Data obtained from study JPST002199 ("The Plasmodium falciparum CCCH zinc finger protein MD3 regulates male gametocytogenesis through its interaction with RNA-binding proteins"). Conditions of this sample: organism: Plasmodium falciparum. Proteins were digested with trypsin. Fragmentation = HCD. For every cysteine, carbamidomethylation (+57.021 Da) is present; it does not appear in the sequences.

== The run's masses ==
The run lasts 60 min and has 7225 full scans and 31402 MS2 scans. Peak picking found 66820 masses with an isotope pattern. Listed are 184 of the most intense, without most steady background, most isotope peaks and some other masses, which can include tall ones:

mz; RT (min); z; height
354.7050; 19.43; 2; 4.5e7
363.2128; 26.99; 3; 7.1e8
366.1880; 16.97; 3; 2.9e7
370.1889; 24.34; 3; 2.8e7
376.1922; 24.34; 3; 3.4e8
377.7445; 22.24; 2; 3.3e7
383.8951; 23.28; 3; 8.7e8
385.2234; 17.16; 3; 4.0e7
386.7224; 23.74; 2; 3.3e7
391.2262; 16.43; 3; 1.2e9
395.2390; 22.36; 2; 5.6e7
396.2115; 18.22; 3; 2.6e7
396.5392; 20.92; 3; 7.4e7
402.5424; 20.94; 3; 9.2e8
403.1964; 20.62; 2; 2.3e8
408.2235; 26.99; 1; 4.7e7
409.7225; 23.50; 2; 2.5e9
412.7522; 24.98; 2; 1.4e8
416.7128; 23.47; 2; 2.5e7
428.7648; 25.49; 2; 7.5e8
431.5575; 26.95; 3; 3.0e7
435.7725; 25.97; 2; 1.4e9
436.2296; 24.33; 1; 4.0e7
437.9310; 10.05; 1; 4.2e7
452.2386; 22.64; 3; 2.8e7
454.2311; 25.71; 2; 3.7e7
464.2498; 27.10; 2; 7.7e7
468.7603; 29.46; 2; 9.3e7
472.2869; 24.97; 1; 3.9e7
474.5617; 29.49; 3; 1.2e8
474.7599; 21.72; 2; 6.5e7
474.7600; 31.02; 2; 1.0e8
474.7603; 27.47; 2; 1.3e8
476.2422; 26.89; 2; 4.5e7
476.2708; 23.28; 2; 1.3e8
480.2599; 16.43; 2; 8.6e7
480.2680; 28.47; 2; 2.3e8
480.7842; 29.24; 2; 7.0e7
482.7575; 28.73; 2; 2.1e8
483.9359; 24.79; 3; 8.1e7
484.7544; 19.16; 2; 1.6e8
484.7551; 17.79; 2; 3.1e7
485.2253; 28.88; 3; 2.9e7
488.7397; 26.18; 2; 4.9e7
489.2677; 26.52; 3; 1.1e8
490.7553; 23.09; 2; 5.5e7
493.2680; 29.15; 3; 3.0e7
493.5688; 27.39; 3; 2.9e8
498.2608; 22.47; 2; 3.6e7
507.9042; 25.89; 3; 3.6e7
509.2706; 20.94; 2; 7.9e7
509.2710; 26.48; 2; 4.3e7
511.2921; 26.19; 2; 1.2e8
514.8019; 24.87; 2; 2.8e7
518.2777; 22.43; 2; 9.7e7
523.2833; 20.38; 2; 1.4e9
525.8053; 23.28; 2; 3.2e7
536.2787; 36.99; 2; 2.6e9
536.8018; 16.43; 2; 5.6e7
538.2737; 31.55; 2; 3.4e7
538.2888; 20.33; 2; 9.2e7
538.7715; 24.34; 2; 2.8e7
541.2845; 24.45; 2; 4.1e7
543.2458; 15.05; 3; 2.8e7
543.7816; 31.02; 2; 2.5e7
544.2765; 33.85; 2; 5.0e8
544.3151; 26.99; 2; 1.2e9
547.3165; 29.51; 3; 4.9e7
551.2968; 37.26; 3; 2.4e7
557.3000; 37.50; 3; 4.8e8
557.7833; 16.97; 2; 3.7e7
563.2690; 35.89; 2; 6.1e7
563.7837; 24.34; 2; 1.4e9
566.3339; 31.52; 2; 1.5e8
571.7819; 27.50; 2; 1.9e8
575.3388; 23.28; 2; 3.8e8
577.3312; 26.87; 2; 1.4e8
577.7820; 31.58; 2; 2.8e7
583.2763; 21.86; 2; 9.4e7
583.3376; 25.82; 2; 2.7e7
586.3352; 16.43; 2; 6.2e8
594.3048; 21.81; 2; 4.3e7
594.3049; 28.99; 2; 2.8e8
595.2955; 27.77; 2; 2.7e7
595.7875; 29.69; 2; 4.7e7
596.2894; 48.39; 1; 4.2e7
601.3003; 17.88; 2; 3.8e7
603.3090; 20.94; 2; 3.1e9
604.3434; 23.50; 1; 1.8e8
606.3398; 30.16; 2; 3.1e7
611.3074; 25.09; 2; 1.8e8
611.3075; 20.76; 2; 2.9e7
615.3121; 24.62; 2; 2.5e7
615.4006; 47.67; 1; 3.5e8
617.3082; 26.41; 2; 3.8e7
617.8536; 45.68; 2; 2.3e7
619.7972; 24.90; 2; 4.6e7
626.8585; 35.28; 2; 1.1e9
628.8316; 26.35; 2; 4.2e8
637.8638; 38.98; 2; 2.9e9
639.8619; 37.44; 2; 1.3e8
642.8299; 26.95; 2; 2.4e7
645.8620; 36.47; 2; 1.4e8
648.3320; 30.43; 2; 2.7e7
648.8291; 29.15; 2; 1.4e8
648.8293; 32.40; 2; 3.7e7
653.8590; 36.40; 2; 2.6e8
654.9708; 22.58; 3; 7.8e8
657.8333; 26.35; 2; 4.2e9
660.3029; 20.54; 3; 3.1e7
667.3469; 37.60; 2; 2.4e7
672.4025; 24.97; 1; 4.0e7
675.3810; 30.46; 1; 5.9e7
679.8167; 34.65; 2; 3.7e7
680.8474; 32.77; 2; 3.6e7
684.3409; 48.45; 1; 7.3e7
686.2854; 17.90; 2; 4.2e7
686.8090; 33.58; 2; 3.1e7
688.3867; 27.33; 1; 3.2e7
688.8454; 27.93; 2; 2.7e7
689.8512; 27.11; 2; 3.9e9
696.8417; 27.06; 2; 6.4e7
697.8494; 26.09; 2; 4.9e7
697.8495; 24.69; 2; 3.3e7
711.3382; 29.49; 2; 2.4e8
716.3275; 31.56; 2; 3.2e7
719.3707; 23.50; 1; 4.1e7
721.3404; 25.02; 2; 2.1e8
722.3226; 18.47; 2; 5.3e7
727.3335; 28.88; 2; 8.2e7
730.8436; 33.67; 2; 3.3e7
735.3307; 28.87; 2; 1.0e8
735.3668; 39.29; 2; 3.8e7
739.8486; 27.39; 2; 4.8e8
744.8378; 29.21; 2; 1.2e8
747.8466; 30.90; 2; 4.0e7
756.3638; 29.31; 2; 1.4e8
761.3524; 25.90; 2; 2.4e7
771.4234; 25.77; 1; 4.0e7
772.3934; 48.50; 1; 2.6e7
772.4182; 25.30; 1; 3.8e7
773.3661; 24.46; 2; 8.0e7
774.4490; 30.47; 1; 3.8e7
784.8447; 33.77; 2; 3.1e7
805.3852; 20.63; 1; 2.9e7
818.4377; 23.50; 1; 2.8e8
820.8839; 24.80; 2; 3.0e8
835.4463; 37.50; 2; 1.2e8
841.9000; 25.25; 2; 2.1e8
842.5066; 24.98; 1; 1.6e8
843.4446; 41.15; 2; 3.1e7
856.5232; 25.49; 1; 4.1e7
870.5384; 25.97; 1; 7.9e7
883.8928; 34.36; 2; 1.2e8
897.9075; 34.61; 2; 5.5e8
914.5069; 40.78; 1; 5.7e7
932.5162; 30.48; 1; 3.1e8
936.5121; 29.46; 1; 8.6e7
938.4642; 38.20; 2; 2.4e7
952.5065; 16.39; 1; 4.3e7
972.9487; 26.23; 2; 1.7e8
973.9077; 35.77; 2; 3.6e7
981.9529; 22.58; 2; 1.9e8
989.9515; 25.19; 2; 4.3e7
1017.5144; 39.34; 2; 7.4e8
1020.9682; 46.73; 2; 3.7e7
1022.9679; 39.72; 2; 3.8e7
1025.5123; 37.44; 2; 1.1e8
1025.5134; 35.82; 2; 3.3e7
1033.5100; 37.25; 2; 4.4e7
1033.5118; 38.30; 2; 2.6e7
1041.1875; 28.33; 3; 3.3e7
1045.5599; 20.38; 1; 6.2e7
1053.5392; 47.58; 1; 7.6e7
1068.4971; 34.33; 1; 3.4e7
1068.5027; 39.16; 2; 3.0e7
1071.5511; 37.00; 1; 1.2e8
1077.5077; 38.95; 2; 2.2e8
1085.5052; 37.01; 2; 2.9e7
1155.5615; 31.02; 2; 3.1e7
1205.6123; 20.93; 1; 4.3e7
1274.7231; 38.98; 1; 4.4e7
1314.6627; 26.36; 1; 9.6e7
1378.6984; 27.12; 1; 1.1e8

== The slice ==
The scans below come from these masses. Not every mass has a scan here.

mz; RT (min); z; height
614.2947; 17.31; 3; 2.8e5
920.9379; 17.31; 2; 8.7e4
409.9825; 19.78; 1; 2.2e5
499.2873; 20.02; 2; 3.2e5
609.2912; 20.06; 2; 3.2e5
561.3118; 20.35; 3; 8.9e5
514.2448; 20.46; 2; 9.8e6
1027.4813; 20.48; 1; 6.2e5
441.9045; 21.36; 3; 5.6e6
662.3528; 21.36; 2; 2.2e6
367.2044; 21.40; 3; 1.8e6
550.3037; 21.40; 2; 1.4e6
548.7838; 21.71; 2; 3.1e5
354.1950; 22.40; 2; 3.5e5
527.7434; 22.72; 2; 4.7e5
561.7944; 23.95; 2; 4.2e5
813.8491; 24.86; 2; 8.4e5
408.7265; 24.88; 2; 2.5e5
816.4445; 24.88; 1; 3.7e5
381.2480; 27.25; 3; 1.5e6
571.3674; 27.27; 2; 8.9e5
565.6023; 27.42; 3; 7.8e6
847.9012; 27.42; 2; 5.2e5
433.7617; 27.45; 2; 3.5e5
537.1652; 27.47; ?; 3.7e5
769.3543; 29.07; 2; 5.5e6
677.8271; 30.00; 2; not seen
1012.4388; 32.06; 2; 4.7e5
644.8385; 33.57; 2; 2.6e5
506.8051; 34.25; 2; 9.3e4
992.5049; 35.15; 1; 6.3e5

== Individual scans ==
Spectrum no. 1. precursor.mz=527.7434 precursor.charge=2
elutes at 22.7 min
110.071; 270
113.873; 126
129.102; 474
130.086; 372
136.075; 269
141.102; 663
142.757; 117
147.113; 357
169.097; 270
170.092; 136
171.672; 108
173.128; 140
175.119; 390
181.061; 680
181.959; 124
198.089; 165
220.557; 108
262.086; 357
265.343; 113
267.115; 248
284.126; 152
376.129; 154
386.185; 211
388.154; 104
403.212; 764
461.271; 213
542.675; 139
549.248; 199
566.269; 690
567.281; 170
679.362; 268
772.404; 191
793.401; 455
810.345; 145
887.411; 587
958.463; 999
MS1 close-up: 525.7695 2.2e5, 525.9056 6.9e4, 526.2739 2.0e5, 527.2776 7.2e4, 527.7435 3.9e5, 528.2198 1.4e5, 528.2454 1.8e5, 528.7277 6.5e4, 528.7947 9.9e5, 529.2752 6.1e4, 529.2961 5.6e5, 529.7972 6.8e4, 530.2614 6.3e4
Candidate: NM[+15.9949]NIYPMR
Reliability: 99%
Peak labels:
110.071; 270 none
113.873; 126 none
129.102; 474 none
130.086; 372 none
136.075; 269 Y immonium
141.102; 663 none
142.757; 117 none
147.113; 357 none
169.097; 270 none
170.092; 136 none
171.672; 108 none
173.128; 140 none
175.119; 390 y1
181.061; 680 none
181.959; 124 none
198.089; 165 b2-CH4SO
220.557; 108 none
262.086; 357 b2
265.343; 113 none
267.115; 248 none
284.126; 152 none
376.129; 154 b3
386.185; 211 y3-NH3
388.154; 104 none
403.212; 764 y3
461.271; 213 none
542.675; 139 none
549.248; 199 y4-NH3
566.269; 690 y4
567.281; 170 none
679.362; 268 y5
772.404; 191 none
793.401; 455 y6
810.345; 145 none
887.411; 587 none
958.463; 999 none

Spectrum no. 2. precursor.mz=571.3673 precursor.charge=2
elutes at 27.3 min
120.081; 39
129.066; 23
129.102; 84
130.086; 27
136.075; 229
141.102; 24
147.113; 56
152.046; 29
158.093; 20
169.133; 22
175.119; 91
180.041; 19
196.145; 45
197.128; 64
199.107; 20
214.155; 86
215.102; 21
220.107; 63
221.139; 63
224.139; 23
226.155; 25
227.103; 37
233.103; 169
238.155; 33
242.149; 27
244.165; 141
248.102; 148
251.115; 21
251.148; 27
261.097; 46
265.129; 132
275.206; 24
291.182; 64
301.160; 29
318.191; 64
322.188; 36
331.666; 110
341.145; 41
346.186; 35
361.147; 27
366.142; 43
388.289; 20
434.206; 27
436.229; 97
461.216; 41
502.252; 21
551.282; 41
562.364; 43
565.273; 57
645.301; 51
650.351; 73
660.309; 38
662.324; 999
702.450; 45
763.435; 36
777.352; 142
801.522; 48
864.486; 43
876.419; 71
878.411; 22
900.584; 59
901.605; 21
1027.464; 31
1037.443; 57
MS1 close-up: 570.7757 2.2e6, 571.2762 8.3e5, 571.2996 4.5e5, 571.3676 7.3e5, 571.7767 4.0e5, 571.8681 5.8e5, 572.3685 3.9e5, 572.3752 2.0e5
Candidate: QIVVNSILKK
Reliability: 90%
Peak labels:
120.081; 39 none
129.066; 23 none
129.102; 84 y1-H2O
130.086; 27 y1-NH3
136.075; 229 none
141.102; 24 none
147.113; 56 y1
152.046; 29 none
158.093; 20 none
169.133; 22 none
175.119; 91 none
180.041; 19 none
196.145; 45 none
197.128; 64 none
199.107; 20 none
214.155; 86 a2
215.102; 21 none
220.107; 63 none
221.139; 63 none
224.139; 23 b2-H2O
226.155; 25 none
227.103; 37 none
233.103; 169 none
238.155; 33 none
242.149; 27 b2
244.165; 141 none
248.102; 148 none
251.115; 21 none
251.148; 27 none
261.097; 46 none
265.129; 132 none
275.206; 24 y2
291.182; 64 none
301.160; 29 none
318.191; 64 none
322.188; 36 none
331.666; 110 none
341.145; 41 none
346.186; 35 none
361.147; 27 none
366.142; 43 none
388.289; 20 y3
434.206; 27 none
436.229; 97 none
461.216; 41 none
502.252; 21 none
551.282; 41 none
562.364; 43 precursor-H2O^2
565.273; 57 none
645.301; 51 none
650.351; 73 none
660.309; 38 none
662.324; 999 none
702.450; 45 y6
763.435; 36 none
777.352; 142 none
801.522; 48 y7
864.486; 43 none
876.419; 71 none
878.411; 22 none
900.584; 59 y8
901.605; 21 none
1027.464; 31 none
1037.443; 57 none

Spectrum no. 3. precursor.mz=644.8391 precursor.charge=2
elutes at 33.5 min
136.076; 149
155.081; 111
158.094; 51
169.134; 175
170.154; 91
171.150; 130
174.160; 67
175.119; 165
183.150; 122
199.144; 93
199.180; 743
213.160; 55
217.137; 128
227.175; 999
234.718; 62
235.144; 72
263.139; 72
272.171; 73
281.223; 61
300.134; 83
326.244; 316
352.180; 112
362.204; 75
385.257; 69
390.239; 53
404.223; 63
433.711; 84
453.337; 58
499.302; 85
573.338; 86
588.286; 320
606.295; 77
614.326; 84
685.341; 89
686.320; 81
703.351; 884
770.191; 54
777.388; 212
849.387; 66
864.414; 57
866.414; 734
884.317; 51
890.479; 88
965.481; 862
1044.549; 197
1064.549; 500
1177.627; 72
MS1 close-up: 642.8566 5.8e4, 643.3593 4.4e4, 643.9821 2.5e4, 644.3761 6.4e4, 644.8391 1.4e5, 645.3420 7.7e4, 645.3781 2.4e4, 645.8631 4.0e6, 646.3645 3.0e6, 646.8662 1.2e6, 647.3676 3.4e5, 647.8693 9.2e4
Candidate: IMGPIYNDIPR
Reliability: 99%
Peak labels:
136.076; 149 Y immonium
155.081; 111 none
158.094; 51 y1-NH3
169.134; 175 none
170.154; 91 none
171.150; 130 none
174.160; 67 none
175.119; 165 y1
183.150; 122 none
199.144; 93 none
199.180; 743 none
213.160; 55 none
217.137; 128 a2
227.175; 999 none
234.718; 62 none
235.144; 72 none
263.139; 72 none
272.171; 73 y2
281.223; 61 none
300.134; 83 none
326.244; 316 none
352.180; 112 none
362.204; 75 none
385.257; 69 y3
390.239; 53 none
404.223; 63 none
433.711; 84 none
453.337; 58 none
499.302; 85 none
573.338; 86 none
588.286; 320 none
606.295; 77 none
614.326; 84 y5
685.341; 89 none
686.320; 81 none
703.351; 884 none
770.191; 54 none
777.388; 212 y6
849.387; 66 none
864.414; 57 none
866.414; 734 none
884.317; 51 none
890.479; 88 y7
965.481; 862 none
1044.549; 197 y9
1064.549; 500 none
1177.627; 72 none

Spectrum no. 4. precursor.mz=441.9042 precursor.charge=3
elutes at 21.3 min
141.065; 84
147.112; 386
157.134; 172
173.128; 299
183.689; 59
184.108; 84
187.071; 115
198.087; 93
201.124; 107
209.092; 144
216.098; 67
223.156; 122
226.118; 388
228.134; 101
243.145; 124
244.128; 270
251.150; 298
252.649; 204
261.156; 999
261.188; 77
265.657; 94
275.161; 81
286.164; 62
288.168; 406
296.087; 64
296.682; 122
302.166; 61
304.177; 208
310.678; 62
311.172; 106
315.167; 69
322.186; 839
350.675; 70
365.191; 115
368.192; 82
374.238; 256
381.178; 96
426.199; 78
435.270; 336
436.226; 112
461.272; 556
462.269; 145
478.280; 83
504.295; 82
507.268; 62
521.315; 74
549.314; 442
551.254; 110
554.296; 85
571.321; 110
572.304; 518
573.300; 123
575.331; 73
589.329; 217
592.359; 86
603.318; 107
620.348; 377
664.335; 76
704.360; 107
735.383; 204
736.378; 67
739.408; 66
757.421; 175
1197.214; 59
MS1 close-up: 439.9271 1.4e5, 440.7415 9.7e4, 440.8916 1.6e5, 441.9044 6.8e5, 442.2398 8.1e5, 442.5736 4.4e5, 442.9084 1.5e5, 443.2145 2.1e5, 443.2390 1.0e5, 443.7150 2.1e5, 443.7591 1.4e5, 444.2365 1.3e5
Candidate: ALHLNADQSINK
Reliability: 99%
Peak labels:
141.065; 84 none
147.112; 386 y1
157.134; 172 a2
173.128; 299 internal-SI-CO
183.689; 59 none
184.108; 84 none
187.071; 115 internal-AD
198.087; 93 internal-QS-H2O
201.124; 107 internal-SI
209.092; 144 none
216.098; 67 internal-QS
223.156; 122 internal-LH-CO
226.118; 388 none
228.134; 101 internal-LN
243.145; 124 y2-H2O
244.128; 270 y2-NH3
251.150; 298 internal-LH
252.649; 204 none
261.156; 999 y2
261.188; 77 none
265.657; 94 none
275.161; 81 b5^2
286.164; 62 y5-H2O^2
288.168; 406 none
296.087; 64 none
296.682; 122 none
302.166; 61 b6-NH3^2
304.177; 208 b3-H2O
310.678; 62 b6^2
311.172; 106 none
315.167; 69 internal-SIN
322.186; 839 b3
350.675; 70 none
365.191; 115 internal-HLN
368.192; 82 b7^2
374.238; 256 y3
381.178; 96 none
426.199; 78 none
435.270; 336 b4
436.226; 112 precursor-NH3^3
461.272; 556 y4
462.269; 145 none
478.280; 83 none
504.295; 82 none
507.268; 62 none
521.315; 74 a5
549.314; 442 b5
551.254; 110 none
554.296; 85 none
571.321; 110 y5-H2O
572.304; 518 y5-NH3
573.300; 123 none
575.331; 73 none
589.329; 217 y5
592.359; 86 a6
603.318; 107 b6-NH3
620.348; 377 b6
664.335; 76 none
704.360; 107 y6
735.383; 204 b7
736.378; 67 none
739.408; 66 none
757.421; 175 none
1197.214; 59 none

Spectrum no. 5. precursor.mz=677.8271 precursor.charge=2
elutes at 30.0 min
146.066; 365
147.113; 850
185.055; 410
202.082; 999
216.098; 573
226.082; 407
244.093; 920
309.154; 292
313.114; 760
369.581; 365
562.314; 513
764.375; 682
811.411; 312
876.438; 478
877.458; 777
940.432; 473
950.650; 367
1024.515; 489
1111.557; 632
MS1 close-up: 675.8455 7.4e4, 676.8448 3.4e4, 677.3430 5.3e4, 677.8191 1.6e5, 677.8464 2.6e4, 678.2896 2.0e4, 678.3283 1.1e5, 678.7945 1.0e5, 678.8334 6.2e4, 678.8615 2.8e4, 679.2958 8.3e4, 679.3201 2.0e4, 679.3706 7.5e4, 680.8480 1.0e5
Candidate: NESFISDLSTNK
Reliability: 99%
Peak labels:
146.066; 365 none
147.113; 850 y1
185.055; 410 none
202.082; 999 none
216.098; 573 a2
226.082; 407 b2-H2O
244.093; 920 b2
309.154; 292 none
313.114; 760 b3-H2O
369.581; 365 none
562.314; 513 y5
764.375; 682 y7
811.411; 312 none
876.438; 478 none
877.458; 777 y8
940.432; 473 none
950.650; 367 none
1024.515; 489 y9
1111.557; 632 y10

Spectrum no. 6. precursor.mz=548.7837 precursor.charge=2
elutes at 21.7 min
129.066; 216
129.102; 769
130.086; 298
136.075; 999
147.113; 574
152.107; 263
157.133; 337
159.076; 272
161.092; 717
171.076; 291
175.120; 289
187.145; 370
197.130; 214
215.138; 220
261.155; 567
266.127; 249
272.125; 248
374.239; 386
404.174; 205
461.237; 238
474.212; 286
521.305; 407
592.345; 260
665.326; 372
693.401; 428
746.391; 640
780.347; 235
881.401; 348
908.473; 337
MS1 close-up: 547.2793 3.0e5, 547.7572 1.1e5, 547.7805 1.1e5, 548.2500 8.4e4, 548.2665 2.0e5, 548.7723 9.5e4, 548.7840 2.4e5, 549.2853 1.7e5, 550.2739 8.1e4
Candidate: TSTNTAFLNK
Reliability: 99%
Peak labels:
129.066; 216 none
129.102; 769 y1-H2O
130.086; 298 y1-NH3
136.075; 999 none
147.113; 574 y1
152.107; 263 none
157.133; 337 none
159.076; 272 none
161.092; 717 a2
171.076; 291 b2-H2O
175.120; 289 none
187.145; 370 none
197.130; 214 none
215.138; 220 none
261.155; 567 y2
266.127; 249 none
272.125; 248 b3-H2O
374.239; 386 y3
404.174; 205 b4
461.237; 238 none
474.212; 286 none
521.305; 407 y4
592.345; 260 y5
665.326; 372 none
693.401; 428 y6
746.391; 640 none
780.347; 235 none
881.401; 348 none
908.473; 337 y8

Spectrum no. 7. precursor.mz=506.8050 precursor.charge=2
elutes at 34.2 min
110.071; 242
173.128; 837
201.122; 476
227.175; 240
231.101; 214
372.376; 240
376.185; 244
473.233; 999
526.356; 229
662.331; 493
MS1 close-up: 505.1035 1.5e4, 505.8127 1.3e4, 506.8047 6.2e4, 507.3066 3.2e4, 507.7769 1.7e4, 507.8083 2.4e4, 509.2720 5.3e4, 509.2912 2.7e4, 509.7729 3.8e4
Candidate: SLLLIPNDK
Reliability: 90%
Peak labels:
110.071; 242 none
173.128; 837 a2
201.122; 476 b2
227.175; 240 internal-LL
231.101; 214 none
372.376; 240 none
376.185; 244 y3
473.233; 999 y4
526.356; 229 none
662.331; 493 none

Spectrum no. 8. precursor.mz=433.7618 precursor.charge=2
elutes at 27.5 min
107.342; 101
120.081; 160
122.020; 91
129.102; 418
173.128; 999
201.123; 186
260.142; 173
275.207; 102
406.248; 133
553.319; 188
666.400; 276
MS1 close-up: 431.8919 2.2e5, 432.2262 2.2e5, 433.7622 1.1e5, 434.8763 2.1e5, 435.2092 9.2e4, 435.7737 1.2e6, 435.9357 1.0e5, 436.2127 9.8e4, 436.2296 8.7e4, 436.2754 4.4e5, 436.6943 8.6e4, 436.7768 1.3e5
Candidate: SLLFMKK
Reliability: 98%
Peak labels:
107.342; 101 none
120.081; 160 F immonium
122.020; 91 none
129.102; 418 y1-H2O
173.128; 999 a2
201.123; 186 b2
260.142; 173 internal-MK
275.207; 102 y2
406.248; 133 y3
553.319; 188 y4
666.400; 276 y5

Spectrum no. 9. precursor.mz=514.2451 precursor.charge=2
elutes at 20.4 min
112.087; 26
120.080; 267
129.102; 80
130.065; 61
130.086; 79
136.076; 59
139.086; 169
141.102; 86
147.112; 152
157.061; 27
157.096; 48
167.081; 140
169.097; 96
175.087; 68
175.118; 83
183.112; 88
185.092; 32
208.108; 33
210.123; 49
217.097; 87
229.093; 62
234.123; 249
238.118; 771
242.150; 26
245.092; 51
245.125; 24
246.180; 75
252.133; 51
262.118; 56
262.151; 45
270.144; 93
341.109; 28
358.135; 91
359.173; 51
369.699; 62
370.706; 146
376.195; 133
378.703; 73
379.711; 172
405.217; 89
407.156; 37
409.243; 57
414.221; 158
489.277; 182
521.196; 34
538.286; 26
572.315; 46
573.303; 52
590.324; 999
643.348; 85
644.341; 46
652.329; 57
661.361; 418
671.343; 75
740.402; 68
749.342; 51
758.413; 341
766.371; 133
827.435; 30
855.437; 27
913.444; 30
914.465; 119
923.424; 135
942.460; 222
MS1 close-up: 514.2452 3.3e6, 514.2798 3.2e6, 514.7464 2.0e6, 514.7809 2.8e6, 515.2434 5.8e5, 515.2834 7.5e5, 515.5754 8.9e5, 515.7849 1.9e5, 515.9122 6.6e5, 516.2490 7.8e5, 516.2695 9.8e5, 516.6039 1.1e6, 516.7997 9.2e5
Candidate: NFNNEYVK
Reliability: 99%
Peak labels:
112.087; 26 none
120.080; 267 F immonium
129.102; 80 y1-H2O
130.065; 61 none
130.086; 79 y1-NH3
136.076; 59 Y immonium
139.086; 169 none
141.102; 86 none
147.112; 152 y1
157.061; 27 none
157.096; 48 none
167.081; 140 none
169.097; 96 none
175.087; 68 none
175.118; 83 none
183.112; 88 none
185.092; 32 none
208.108; 33 none
210.123; 49 none
217.097; 87 none
229.093; 62 none
234.123; 249 a2
238.118; 771 none
242.150; 26 none
245.092; 51 b2-NH3
245.125; 24 none
246.180; 75 y2
252.133; 51 none
262.118; 56 b2
262.151; 45 none
270.144; 93 none
341.109; 28 none
358.135; 91 none
359.173; 51 none
369.699; 62 none
370.706; 146 none
376.195; 133 none
378.703; 73 none
379.711; 172 none
405.217; 89 none
407.156; 37 none
409.243; 57 y3
414.221; 158 none
489.277; 182 none
521.196; 34 none
538.286; 26 y4
572.315; 46 none
573.303; 52 none
590.324; 999 none
643.348; 85 none
644.341; 46 none
652.329; 57 y5
661.361; 418 none
671.343; 75 none
740.402; 68 none
749.342; 51 y6-NH3
758.413; 341 none
766.371; 133 y6
827.435; 30 none
855.437; 27 none
913.444; 30 y7
914.465; 119 none
923.424; 135 none
942.460; 222 none

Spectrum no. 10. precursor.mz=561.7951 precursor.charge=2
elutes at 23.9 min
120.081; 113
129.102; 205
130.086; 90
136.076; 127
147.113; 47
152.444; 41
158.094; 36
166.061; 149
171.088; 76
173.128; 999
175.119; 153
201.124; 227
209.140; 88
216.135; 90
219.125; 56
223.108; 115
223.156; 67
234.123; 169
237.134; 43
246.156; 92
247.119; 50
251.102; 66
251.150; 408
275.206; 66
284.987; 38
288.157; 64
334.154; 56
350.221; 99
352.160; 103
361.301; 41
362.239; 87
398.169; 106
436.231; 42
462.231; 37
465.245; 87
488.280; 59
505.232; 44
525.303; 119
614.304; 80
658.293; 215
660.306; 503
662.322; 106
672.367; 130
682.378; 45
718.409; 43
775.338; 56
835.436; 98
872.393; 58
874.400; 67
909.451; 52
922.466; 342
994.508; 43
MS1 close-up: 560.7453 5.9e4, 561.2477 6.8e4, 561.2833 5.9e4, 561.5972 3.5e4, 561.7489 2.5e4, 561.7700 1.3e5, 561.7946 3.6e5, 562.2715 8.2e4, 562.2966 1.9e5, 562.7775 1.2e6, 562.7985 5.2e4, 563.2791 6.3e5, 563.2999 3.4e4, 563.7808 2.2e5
Candidate: SLSYFYSKK
Reliability: 99%
Peak labels:
120.081; 113 F immonium
129.102; 205 y1-H2O
130.086; 90 y1-NH3
136.076; 127 Y immonium
147.113; 47 y1
152.444; 41 none
158.094; 36 none
166.061; 149 none
171.088; 76 none
173.128; 999 a2
175.119; 153 none
201.124; 227 b2
209.140; 88 none
216.135; 90 none
219.125; 56 none
223.108; 115 none
223.156; 67 none
234.123; 169 none
237.134; 43 none
246.156; 92 none
247.119; 50 none
251.102; 66 none
251.150; 408 none
275.206; 66 y2
284.987; 38 none
288.157; 64 b3
334.154; 56 none
350.221; 99 none
352.160; 103 none
361.301; 41 none
362.239; 87 y3
398.169; 106 internal-SYF
436.231; 42 none
462.231; 37 none
465.245; 87 none
488.280; 59 none
505.232; 44 none
525.303; 119 y4
614.304; 80 none
658.293; 215 none
660.306; 503 none
662.322; 106 none
672.367; 130 y5
682.378; 45 none
718.409; 43 none
775.338; 56 none
835.436; 98 y6
872.393; 58 none
874.400; 67 none
909.451; 52 none
922.466; 342 y7
994.508; 43 none

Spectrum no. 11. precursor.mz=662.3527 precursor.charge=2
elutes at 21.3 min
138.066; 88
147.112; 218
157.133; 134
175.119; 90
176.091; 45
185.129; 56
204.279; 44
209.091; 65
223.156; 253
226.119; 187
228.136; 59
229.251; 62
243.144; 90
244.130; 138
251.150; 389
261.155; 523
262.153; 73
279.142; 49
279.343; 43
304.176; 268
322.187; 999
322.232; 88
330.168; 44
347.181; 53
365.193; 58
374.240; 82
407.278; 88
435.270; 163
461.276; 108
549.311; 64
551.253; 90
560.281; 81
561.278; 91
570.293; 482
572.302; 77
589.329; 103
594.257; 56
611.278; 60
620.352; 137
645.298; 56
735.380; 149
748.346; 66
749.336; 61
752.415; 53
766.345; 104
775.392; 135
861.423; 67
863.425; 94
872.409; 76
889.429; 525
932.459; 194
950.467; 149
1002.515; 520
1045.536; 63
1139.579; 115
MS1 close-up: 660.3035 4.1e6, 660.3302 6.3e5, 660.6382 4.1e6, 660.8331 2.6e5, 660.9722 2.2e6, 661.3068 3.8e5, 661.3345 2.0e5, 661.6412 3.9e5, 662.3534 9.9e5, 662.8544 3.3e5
Same neutral mass as scan 4, at another charge and at about the same time. Recurring here: scan 4's b5, b6, b7, y1, y2, y3, y4 and y5.
Candidate: ALHLNADQSINK
Reliability: 99%
Peak labels:
138.066; 88 none
147.112; 218 y1
157.133; 134 a2
175.119; 90 none
176.091; 45 none
185.129; 56 b2
204.279; 44 none
209.091; 65 none
223.156; 253 internal-LH-CO
226.119; 187 none
228.136; 59 internal-LN
229.251; 62 none
243.144; 90 y2-H2O
244.130; 138 y2-NH3
251.150; 389 internal-LH
261.155; 523 y2
262.153; 73 none
279.142; 49 none
279.343; 43 none
304.176; 268 b3-H2O
322.187; 999 b3
322.232; 88 none
330.168; 44 none
347.181; 53 none
365.193; 58 internal-HLN
374.240; 82 y3
407.278; 88 a4
435.270; 163 b4
461.276; 108 y4
549.311; 64 b5
551.253; 90 none
560.281; 81 none
561.278; 91 none
570.293; 482 y10^2
572.302; 77 y5-NH3
589.329; 103 y5
594.257; 56 none
611.278; 60 none
620.352; 137 b6
645.298; 56 none
735.380; 149 b7
748.346; 66 none
749.336; 61 none
752.415; 53 none
766.345; 104 none
775.392; 135 y7
861.423; 67 none
863.425; 94 b8
872.409; 76 y8-NH3
889.429; 525 y8
932.459; 194 b9-H2O
950.467; 149 b9
1002.515; 520 y9
1045.536; 63 b10-H2O
1139.579; 115 y10

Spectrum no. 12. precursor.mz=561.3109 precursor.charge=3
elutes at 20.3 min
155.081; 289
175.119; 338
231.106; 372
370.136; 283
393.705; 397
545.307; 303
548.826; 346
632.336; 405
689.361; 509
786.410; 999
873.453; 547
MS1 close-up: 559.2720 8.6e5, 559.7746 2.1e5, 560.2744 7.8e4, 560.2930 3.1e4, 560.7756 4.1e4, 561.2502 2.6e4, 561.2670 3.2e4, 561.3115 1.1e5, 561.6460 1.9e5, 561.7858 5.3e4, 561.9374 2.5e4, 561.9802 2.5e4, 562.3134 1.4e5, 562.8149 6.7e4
Candidate: LQKQPLTSPGSVSPSR
Reliability: 90%
Peak labels:
155.081; 289 internal-PG
175.119; 338 y1
231.106; 372 none
370.136; 283 none
393.705; 397 y8^2
545.307; 303 y5
548.826; 346 none
632.336; 405 y6
689.361; 509 y7
786.410; 999 y8
873.453; 547 y9

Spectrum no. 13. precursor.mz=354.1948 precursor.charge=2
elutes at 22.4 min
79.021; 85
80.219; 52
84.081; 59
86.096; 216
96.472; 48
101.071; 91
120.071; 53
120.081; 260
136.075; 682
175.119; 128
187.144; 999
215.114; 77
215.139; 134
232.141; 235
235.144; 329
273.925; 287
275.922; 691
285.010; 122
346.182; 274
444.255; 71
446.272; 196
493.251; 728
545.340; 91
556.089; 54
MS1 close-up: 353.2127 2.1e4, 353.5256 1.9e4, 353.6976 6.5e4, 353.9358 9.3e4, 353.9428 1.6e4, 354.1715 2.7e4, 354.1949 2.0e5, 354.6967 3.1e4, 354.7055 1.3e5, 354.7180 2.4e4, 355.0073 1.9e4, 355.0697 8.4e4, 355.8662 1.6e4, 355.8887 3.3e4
Candidate: TLFGGGR
Reliability: 98%
Peak labels:
79.021; 85 none
80.219; 52 none
84.081; 59 none
86.096; 216 L/I immonium
96.472; 48 none
101.071; 91 none
120.071; 53 none
120.081; 260 F immonium
136.075; 682 none
175.119; 128 y1
187.144; 999 a2
215.114; 77 y2-NH3
215.139; 134 b2
232.141; 235 y2
235.144; 329 none
273.925; 287 none
275.922; 691 none
285.010; 122 none
346.182; 274 y4
444.255; 71 none
446.272; 196 none
493.251; 728 y5
545.340; 91 none
556.089; 54 none

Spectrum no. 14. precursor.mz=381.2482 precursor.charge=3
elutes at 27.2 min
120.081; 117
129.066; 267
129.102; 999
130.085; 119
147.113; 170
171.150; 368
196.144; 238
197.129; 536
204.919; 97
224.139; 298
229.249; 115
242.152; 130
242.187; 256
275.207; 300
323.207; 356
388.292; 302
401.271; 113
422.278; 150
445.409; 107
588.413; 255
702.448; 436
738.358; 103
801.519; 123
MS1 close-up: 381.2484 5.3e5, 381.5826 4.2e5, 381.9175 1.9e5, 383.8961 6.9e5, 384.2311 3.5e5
The same neutral mass as scan 2, at another charge and at about the same time. The peaks in common include that scan's b2, y1, y2, y3, y6 and y7.
Candidate: QIVVNSILKK
Reliability: 99%
Peak labels:
120.081; 117 none
129.066; 267 none
129.102; 999 y1-H2O
130.085; 119 y1-NH3
147.113; 170 y1
171.150; 368 none
196.144; 238 none
197.129; 536 none
204.919; 97 none
224.139; 298 b2-H2O
229.249; 115 none
242.152; 130 b2
242.187; 256 internal-LK
275.207; 300 y2
323.207; 356 b3-H2O
388.292; 302 y3
401.271; 113 y7^2
422.278; 150 b4-H2O
445.409; 107 none
588.413; 255 y5
702.448; 436 y6
738.358; 103 none
801.519; 123 y7

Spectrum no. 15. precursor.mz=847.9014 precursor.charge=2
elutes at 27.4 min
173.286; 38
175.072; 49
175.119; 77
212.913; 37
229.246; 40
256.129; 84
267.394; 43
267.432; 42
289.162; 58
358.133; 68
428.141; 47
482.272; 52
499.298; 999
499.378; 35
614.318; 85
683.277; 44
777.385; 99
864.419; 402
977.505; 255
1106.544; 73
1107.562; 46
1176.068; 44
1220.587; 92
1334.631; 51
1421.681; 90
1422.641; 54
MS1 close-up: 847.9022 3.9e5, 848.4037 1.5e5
Candidate: SSVSNNELSYDPINR
Reliability: 99%
Peak labels:
173.286; 38 none
175.072; 49 b2
175.119; 77 y1
212.913; 37 none
229.246; 40 none
256.129; 84 b3-H2O
267.394; 43 none
267.432; 42 none
289.162; 58 y2
358.133; 68 internal-NNE
428.141; 47 none
482.272; 52 y4-NH3
499.298; 999 y4
499.378; 35 none
614.318; 85 y5
683.277; 44 none
777.385; 99 y6
864.419; 402 y7
977.505; 255 y8
1106.544; 73 y9
1107.562; 46 none
1176.068; 44 none
1220.587; 92 y10
1334.631; 51 y11
1421.681; 90 y12
1422.641; 54 none

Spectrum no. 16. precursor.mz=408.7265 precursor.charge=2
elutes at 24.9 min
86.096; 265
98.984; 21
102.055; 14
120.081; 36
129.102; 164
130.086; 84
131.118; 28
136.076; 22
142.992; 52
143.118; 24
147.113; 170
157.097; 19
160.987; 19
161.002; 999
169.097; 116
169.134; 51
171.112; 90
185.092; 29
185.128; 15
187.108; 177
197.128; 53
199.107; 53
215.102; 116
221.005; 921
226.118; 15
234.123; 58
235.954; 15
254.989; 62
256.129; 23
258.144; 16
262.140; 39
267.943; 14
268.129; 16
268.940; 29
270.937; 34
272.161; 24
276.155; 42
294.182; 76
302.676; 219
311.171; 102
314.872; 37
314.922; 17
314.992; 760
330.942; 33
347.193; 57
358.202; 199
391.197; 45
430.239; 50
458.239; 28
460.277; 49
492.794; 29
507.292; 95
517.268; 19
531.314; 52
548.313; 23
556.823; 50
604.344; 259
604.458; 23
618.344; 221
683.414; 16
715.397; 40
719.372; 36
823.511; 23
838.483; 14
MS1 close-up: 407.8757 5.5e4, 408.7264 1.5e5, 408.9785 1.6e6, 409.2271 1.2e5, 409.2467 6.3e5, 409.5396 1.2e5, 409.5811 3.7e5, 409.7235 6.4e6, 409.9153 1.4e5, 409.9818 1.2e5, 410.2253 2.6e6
Candidate: TPSAIAEK
Reliability: 99%
Peak labels:
86.096; 265 L/I immonium
98.984; 21 none
102.055; 14 E immonium
120.081; 36 none
129.102; 164 y1-H2O
130.086; 84 y1-NH3
131.118; 28 none
136.076; 22 none
142.992; 52 none
143.118; 24 none
147.113; 170 y1
157.097; 19 none
160.987; 19 none
161.002; 999 none
169.097; 116 none
169.134; 51 none
171.112; 90 a2
185.092; 29 none
185.128; 15 none
187.108; 177 none
197.128; 53 none
199.107; 53 b2
215.102; 116 none
221.005; 921 none
226.118; 15 none
234.123; 58 none
235.954; 15 none
254.989; 62 none
256.129; 23 internal-PSA
258.144; 16 a3
262.140; 39 none
267.943; 14 none
268.129; 16 b3-H2O
268.940; 29 none
270.937; 34 none
272.161; 24 internal-SAI
276.155; 42 y2
294.182; 76 none
302.676; 219 none
311.171; 102 none
314.872; 37 none
314.922; 17 none
314.992; 760 none
330.942; 33 none
347.193; 57 y3
358.202; 199 y7^2
391.197; 45 none
430.239; 50 none
458.239; 28 none
460.277; 49 y4
492.794; 29 none
507.292; 95 none
517.268; 19 none
531.314; 52 y5
548.313; 23 none
556.823; 50 none
604.344; 259 none
604.458; 23 none
618.344; 221 y6
683.414; 16 none
715.397; 40 y7
719.372; 36 none
823.511; 23 none
838.483; 14 none

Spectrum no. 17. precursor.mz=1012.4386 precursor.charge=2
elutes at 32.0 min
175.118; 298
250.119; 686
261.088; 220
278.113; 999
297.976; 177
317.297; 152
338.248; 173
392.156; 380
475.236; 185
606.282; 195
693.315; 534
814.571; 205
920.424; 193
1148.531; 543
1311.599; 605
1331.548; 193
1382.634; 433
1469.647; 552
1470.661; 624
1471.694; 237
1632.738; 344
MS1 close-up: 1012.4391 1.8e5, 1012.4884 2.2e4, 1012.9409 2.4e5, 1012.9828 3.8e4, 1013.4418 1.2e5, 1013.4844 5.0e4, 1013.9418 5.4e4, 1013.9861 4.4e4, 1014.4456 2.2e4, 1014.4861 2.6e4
Candidate: NYNYSAYNNNLSMWNR
Reliability: 99%
Peak labels:
175.118; 298 y1
250.119; 686 a2
261.088; 220 b2-NH3
278.113; 999 b2
297.976; 177 none
317.297; 152 none
338.248; 173 none
392.156; 380 b3
475.236; 185 y3
606.282; 195 y4
693.315; 534 y5
814.571; 205 none
920.424; 193 y7
1148.531; 543 y9
1311.599; 605 y10
1331.548; 193 b11
1382.634; 433 y11
1469.647; 552 y12
1470.661; 624 y12 iso1
1471.694; 237 none
1632.738; 344 y13

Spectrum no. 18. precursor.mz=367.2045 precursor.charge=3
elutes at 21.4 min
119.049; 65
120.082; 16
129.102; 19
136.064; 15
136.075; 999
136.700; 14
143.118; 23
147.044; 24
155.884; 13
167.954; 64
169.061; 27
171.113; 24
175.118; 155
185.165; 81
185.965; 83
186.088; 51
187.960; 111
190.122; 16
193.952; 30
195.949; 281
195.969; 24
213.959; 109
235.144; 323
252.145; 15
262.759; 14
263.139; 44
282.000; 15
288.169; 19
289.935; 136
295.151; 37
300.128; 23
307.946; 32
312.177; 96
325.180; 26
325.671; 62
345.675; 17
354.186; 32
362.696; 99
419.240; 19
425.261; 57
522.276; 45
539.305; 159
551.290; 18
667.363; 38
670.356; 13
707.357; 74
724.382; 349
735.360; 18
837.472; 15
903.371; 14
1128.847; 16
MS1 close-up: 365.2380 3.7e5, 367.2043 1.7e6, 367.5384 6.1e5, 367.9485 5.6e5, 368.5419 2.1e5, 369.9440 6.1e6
Candidate: YVIGQNLHR
Reliability: 99%
Peak labels:
119.049; 65 none
120.082; 16 none
129.102; 19 none
136.064; 15 none
136.075; 999 Y immonium
136.700; 14 none
143.118; 23 internal-IG-CO
147.044; 24 none
155.884; 13 none
167.954; 64 none
169.061; 27 none
171.113; 24 internal-IG
175.118; 155 y1
185.165; 81 none
185.965; 83 none
186.088; 51 internal-GQ
187.960; 111 none
190.122; 16 none
193.952; 30 none
195.949; 281 none
195.969; 24 none
213.959; 109 none
235.144; 323 a2
252.145; 15 none
262.759; 14 none
263.139; 44 b2
282.000; 15 none
288.169; 19 none
289.935; 136 none
295.151; 37 y2-NH3
300.128; 23 internal-GQN
307.946; 32 none
312.177; 96 y2
325.180; 26 none
325.671; 62 y5-NH3^2
345.675; 17 none
354.186; 32 y6-NH3^2
362.696; 99 y6^2
419.240; 19 y7^2
425.261; 57 y3
522.276; 45 y4-NH3
539.305; 159 y4
551.290; 18 none
667.363; 38 y5
670.356; 13 none
707.357; 74 y6-NH3
724.382; 349 y6
735.360; 18 none
837.472; 15 y7
903.371; 14 none
1128.847; 16 none

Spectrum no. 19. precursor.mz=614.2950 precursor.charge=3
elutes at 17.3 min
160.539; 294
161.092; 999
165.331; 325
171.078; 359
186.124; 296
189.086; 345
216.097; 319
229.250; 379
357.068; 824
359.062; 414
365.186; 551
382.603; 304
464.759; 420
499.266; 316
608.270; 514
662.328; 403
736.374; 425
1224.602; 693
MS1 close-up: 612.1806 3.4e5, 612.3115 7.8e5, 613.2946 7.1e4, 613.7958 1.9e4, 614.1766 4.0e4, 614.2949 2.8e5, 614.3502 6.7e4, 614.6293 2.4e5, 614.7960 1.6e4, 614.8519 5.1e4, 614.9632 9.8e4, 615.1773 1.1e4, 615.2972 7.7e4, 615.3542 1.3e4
Candidate: TSTNNVSSNSLKNESMK
Reliability: 90%
Peak labels:
160.539; 294 none
161.092; 999 a2
165.331; 325 none
171.078; 359 b2-H2O
186.124; 296 none
189.086; 345 b2
216.097; 319 internal-TN
229.250; 379 none
357.068; 824 none
359.062; 414 none
365.186; 551 y3
382.603; 304 none
464.759; 420 none
499.266; 316 none
608.270; 514 y5
662.328; 403 y12^2
736.374; 425 y6
1224.602; 693 y11

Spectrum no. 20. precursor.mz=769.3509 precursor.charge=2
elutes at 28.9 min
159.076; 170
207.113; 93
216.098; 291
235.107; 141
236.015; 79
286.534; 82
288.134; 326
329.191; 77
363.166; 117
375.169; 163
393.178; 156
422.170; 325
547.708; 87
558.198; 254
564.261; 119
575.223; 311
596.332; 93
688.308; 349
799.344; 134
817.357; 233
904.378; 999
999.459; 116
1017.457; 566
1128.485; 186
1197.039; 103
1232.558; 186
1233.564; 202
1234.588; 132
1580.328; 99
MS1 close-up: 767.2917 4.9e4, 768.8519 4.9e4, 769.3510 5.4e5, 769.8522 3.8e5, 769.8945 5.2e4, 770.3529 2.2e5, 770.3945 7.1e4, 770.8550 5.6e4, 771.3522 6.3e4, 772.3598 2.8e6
Candidate: GTFSQLSELH[+15.9949]CDK
Reliability: 90%
Peak labels:
159.076; 170 b2
207.113; 93 internal-FS-CO
216.098; 291 internal-SQ
235.107; 141 internal-FS
236.015; 79 none
286.534; 82 none
288.134; 326 b3-H2O
329.191; 77 none
363.166; 117 internal-FSQ
375.169; 163 b4-H2O
393.178; 156 b4
422.170; 325 y3
547.708; 87 none
558.198; 254 y4-NH3
564.261; 119 y9-H2O^2
575.223; 311 y4
596.332; 93 none
688.308; 349 y5
799.344; 134 y6-H2O
817.357; 233 y6
904.378; 999 y7
999.459; 116 y8-H2O
1017.457; 566 y8
1128.485; 186 none
1197.039; 103 none
1232.558; 186 y10
1233.564; 202 y10 iso1
1234.588; 132 none
1580.328; 99 none

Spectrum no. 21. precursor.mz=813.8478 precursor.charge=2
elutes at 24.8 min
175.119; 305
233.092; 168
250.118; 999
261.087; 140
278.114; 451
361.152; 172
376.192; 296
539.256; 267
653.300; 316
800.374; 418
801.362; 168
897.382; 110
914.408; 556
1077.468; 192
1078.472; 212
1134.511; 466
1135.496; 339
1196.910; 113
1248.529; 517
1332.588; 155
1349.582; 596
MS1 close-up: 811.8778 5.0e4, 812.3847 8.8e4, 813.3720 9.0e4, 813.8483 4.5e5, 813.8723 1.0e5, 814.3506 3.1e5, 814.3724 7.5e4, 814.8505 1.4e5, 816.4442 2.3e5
Candidate: NYTNGYNFNYSNR
Reliability: 99%
Peak labels:
175.119; 305 y1
233.092; 168 none
250.118; 999 a2
261.087; 140 b2-NH3
278.114; 451 b2
361.152; 172 b3-H2O
376.192; 296 y3
539.256; 267 y4
653.300; 316 y5
800.374; 418 y6
801.362; 168 none
897.382; 110 y7-NH3
914.408; 556 y7
1077.468; 192 y8
1078.472; 212 y8 iso1
1134.511; 466 y9
1135.496; 339 none
1196.910; 113 none
1248.529; 517 y10
1332.588; 155 none
1349.582; 596 y11

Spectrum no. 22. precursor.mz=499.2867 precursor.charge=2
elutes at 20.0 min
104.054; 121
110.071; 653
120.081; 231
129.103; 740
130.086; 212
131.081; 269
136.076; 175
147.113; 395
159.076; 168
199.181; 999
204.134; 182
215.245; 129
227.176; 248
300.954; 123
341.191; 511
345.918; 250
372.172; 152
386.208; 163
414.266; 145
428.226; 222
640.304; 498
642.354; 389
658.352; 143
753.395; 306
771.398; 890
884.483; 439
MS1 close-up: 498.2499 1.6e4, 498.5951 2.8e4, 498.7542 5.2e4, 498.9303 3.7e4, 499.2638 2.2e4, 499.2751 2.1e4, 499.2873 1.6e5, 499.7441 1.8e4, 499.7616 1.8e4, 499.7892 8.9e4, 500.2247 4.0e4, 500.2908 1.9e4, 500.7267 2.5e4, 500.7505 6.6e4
Candidate: ILETLSHGK
Reliability: 99%
Peak labels:
104.054; 121 none
110.071; 653 H immonium
120.081; 231 none
129.103; 740 y1-H2O
130.086; 212 y1-NH3
131.081; 269 none
136.076; 175 none
147.113; 395 y1
159.076; 168 none
199.181; 999 a2
204.134; 182 y2
215.245; 129 none
227.176; 248 b2
300.954; 123 none
341.191; 511 y3
345.918; 250 none
372.172; 152 none
386.208; 163 y7^2
414.266; 145 none
428.226; 222 y4
640.304; 498 none
642.354; 389 y6
658.352; 143 none
753.395; 306 y7-H2O
771.398; 890 y7
884.483; 439 y8

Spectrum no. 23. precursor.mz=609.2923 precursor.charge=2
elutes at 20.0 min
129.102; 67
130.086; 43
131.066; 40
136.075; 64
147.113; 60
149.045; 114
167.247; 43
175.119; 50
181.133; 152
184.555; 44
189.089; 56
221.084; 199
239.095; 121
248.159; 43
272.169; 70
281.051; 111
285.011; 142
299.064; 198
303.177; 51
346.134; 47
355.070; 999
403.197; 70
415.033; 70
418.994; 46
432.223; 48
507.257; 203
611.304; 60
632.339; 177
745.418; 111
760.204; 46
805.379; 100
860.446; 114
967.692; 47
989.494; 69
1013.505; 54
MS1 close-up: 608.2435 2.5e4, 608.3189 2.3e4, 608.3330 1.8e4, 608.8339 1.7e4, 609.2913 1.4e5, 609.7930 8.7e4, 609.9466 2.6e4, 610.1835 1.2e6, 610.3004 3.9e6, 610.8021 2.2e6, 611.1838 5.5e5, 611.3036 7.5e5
Candidate: NNEDISIEQR
Reliability: 99%
Peak labels:
129.102; 67 none
130.086; 43 none
131.066; 40 none
136.075; 64 none
147.113; 60 none
149.045; 114 none
167.247; 43 none
175.119; 50 y1
181.133; 152 none
184.555; 44 none
189.089; 56 none
221.084; 199 none
239.095; 121 none
248.159; 43 none
272.169; 70 none
281.051; 111 none
285.011; 142 none
299.064; 198 none
303.177; 51 y2
346.134; 47 none
355.070; 999 none
403.197; 70 none
415.033; 70 none
418.994; 46 none
432.223; 48 y3
507.257; 203 none
611.304; 60 none
632.339; 177 y5
745.418; 111 y6
760.204; 46 none
805.379; 100 none
860.446; 114 y7
967.692; 47 none
989.494; 69 y8
1013.505; 54 none

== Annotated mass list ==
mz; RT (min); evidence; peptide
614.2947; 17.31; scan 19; TSTNNVSSNSLKNESMK
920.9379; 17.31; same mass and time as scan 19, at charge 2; TSTNNVSSNSLKNESMK
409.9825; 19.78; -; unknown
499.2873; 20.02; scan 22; ILETLSHGK
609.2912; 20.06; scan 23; NNEDISIEQR
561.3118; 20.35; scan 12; LQKQPLTSPGSVSPSR
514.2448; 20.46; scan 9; NFNNEYVK
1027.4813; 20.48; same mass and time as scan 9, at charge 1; NFNNEYVK
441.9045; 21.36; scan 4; ALHLNADQSINK
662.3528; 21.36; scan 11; ALHLNADQSINK
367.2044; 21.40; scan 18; YVIGQNLHR
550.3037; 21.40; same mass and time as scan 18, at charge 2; YVIGQNLHR
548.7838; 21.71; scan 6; TSTNTAFLNK
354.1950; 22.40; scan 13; TLFGGGR
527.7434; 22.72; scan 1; NM[+15.9949]NIYPMR
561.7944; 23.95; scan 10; SLSYFYSKK
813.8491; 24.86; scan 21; NYTNGYNFNYSNR
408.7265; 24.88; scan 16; TPSAIAEK
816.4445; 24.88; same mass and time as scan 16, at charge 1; TPSAIAEK
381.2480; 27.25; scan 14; QIVVNSILKK
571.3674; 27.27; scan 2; QIVVNSILKK
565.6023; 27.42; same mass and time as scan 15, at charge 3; SSVSNNELSYDPINR
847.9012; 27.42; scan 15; SSVSNNELSYDPINR
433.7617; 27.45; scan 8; SLLFMKK
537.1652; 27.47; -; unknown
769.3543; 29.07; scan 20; GTFSQLSELH[+15.9949]CDK
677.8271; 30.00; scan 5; NESFISDLSTNK
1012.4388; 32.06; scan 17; NYNYSAYNNNLSMWNR
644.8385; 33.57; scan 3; IMGPIYNDIPR
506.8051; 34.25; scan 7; SLLLIPNDK
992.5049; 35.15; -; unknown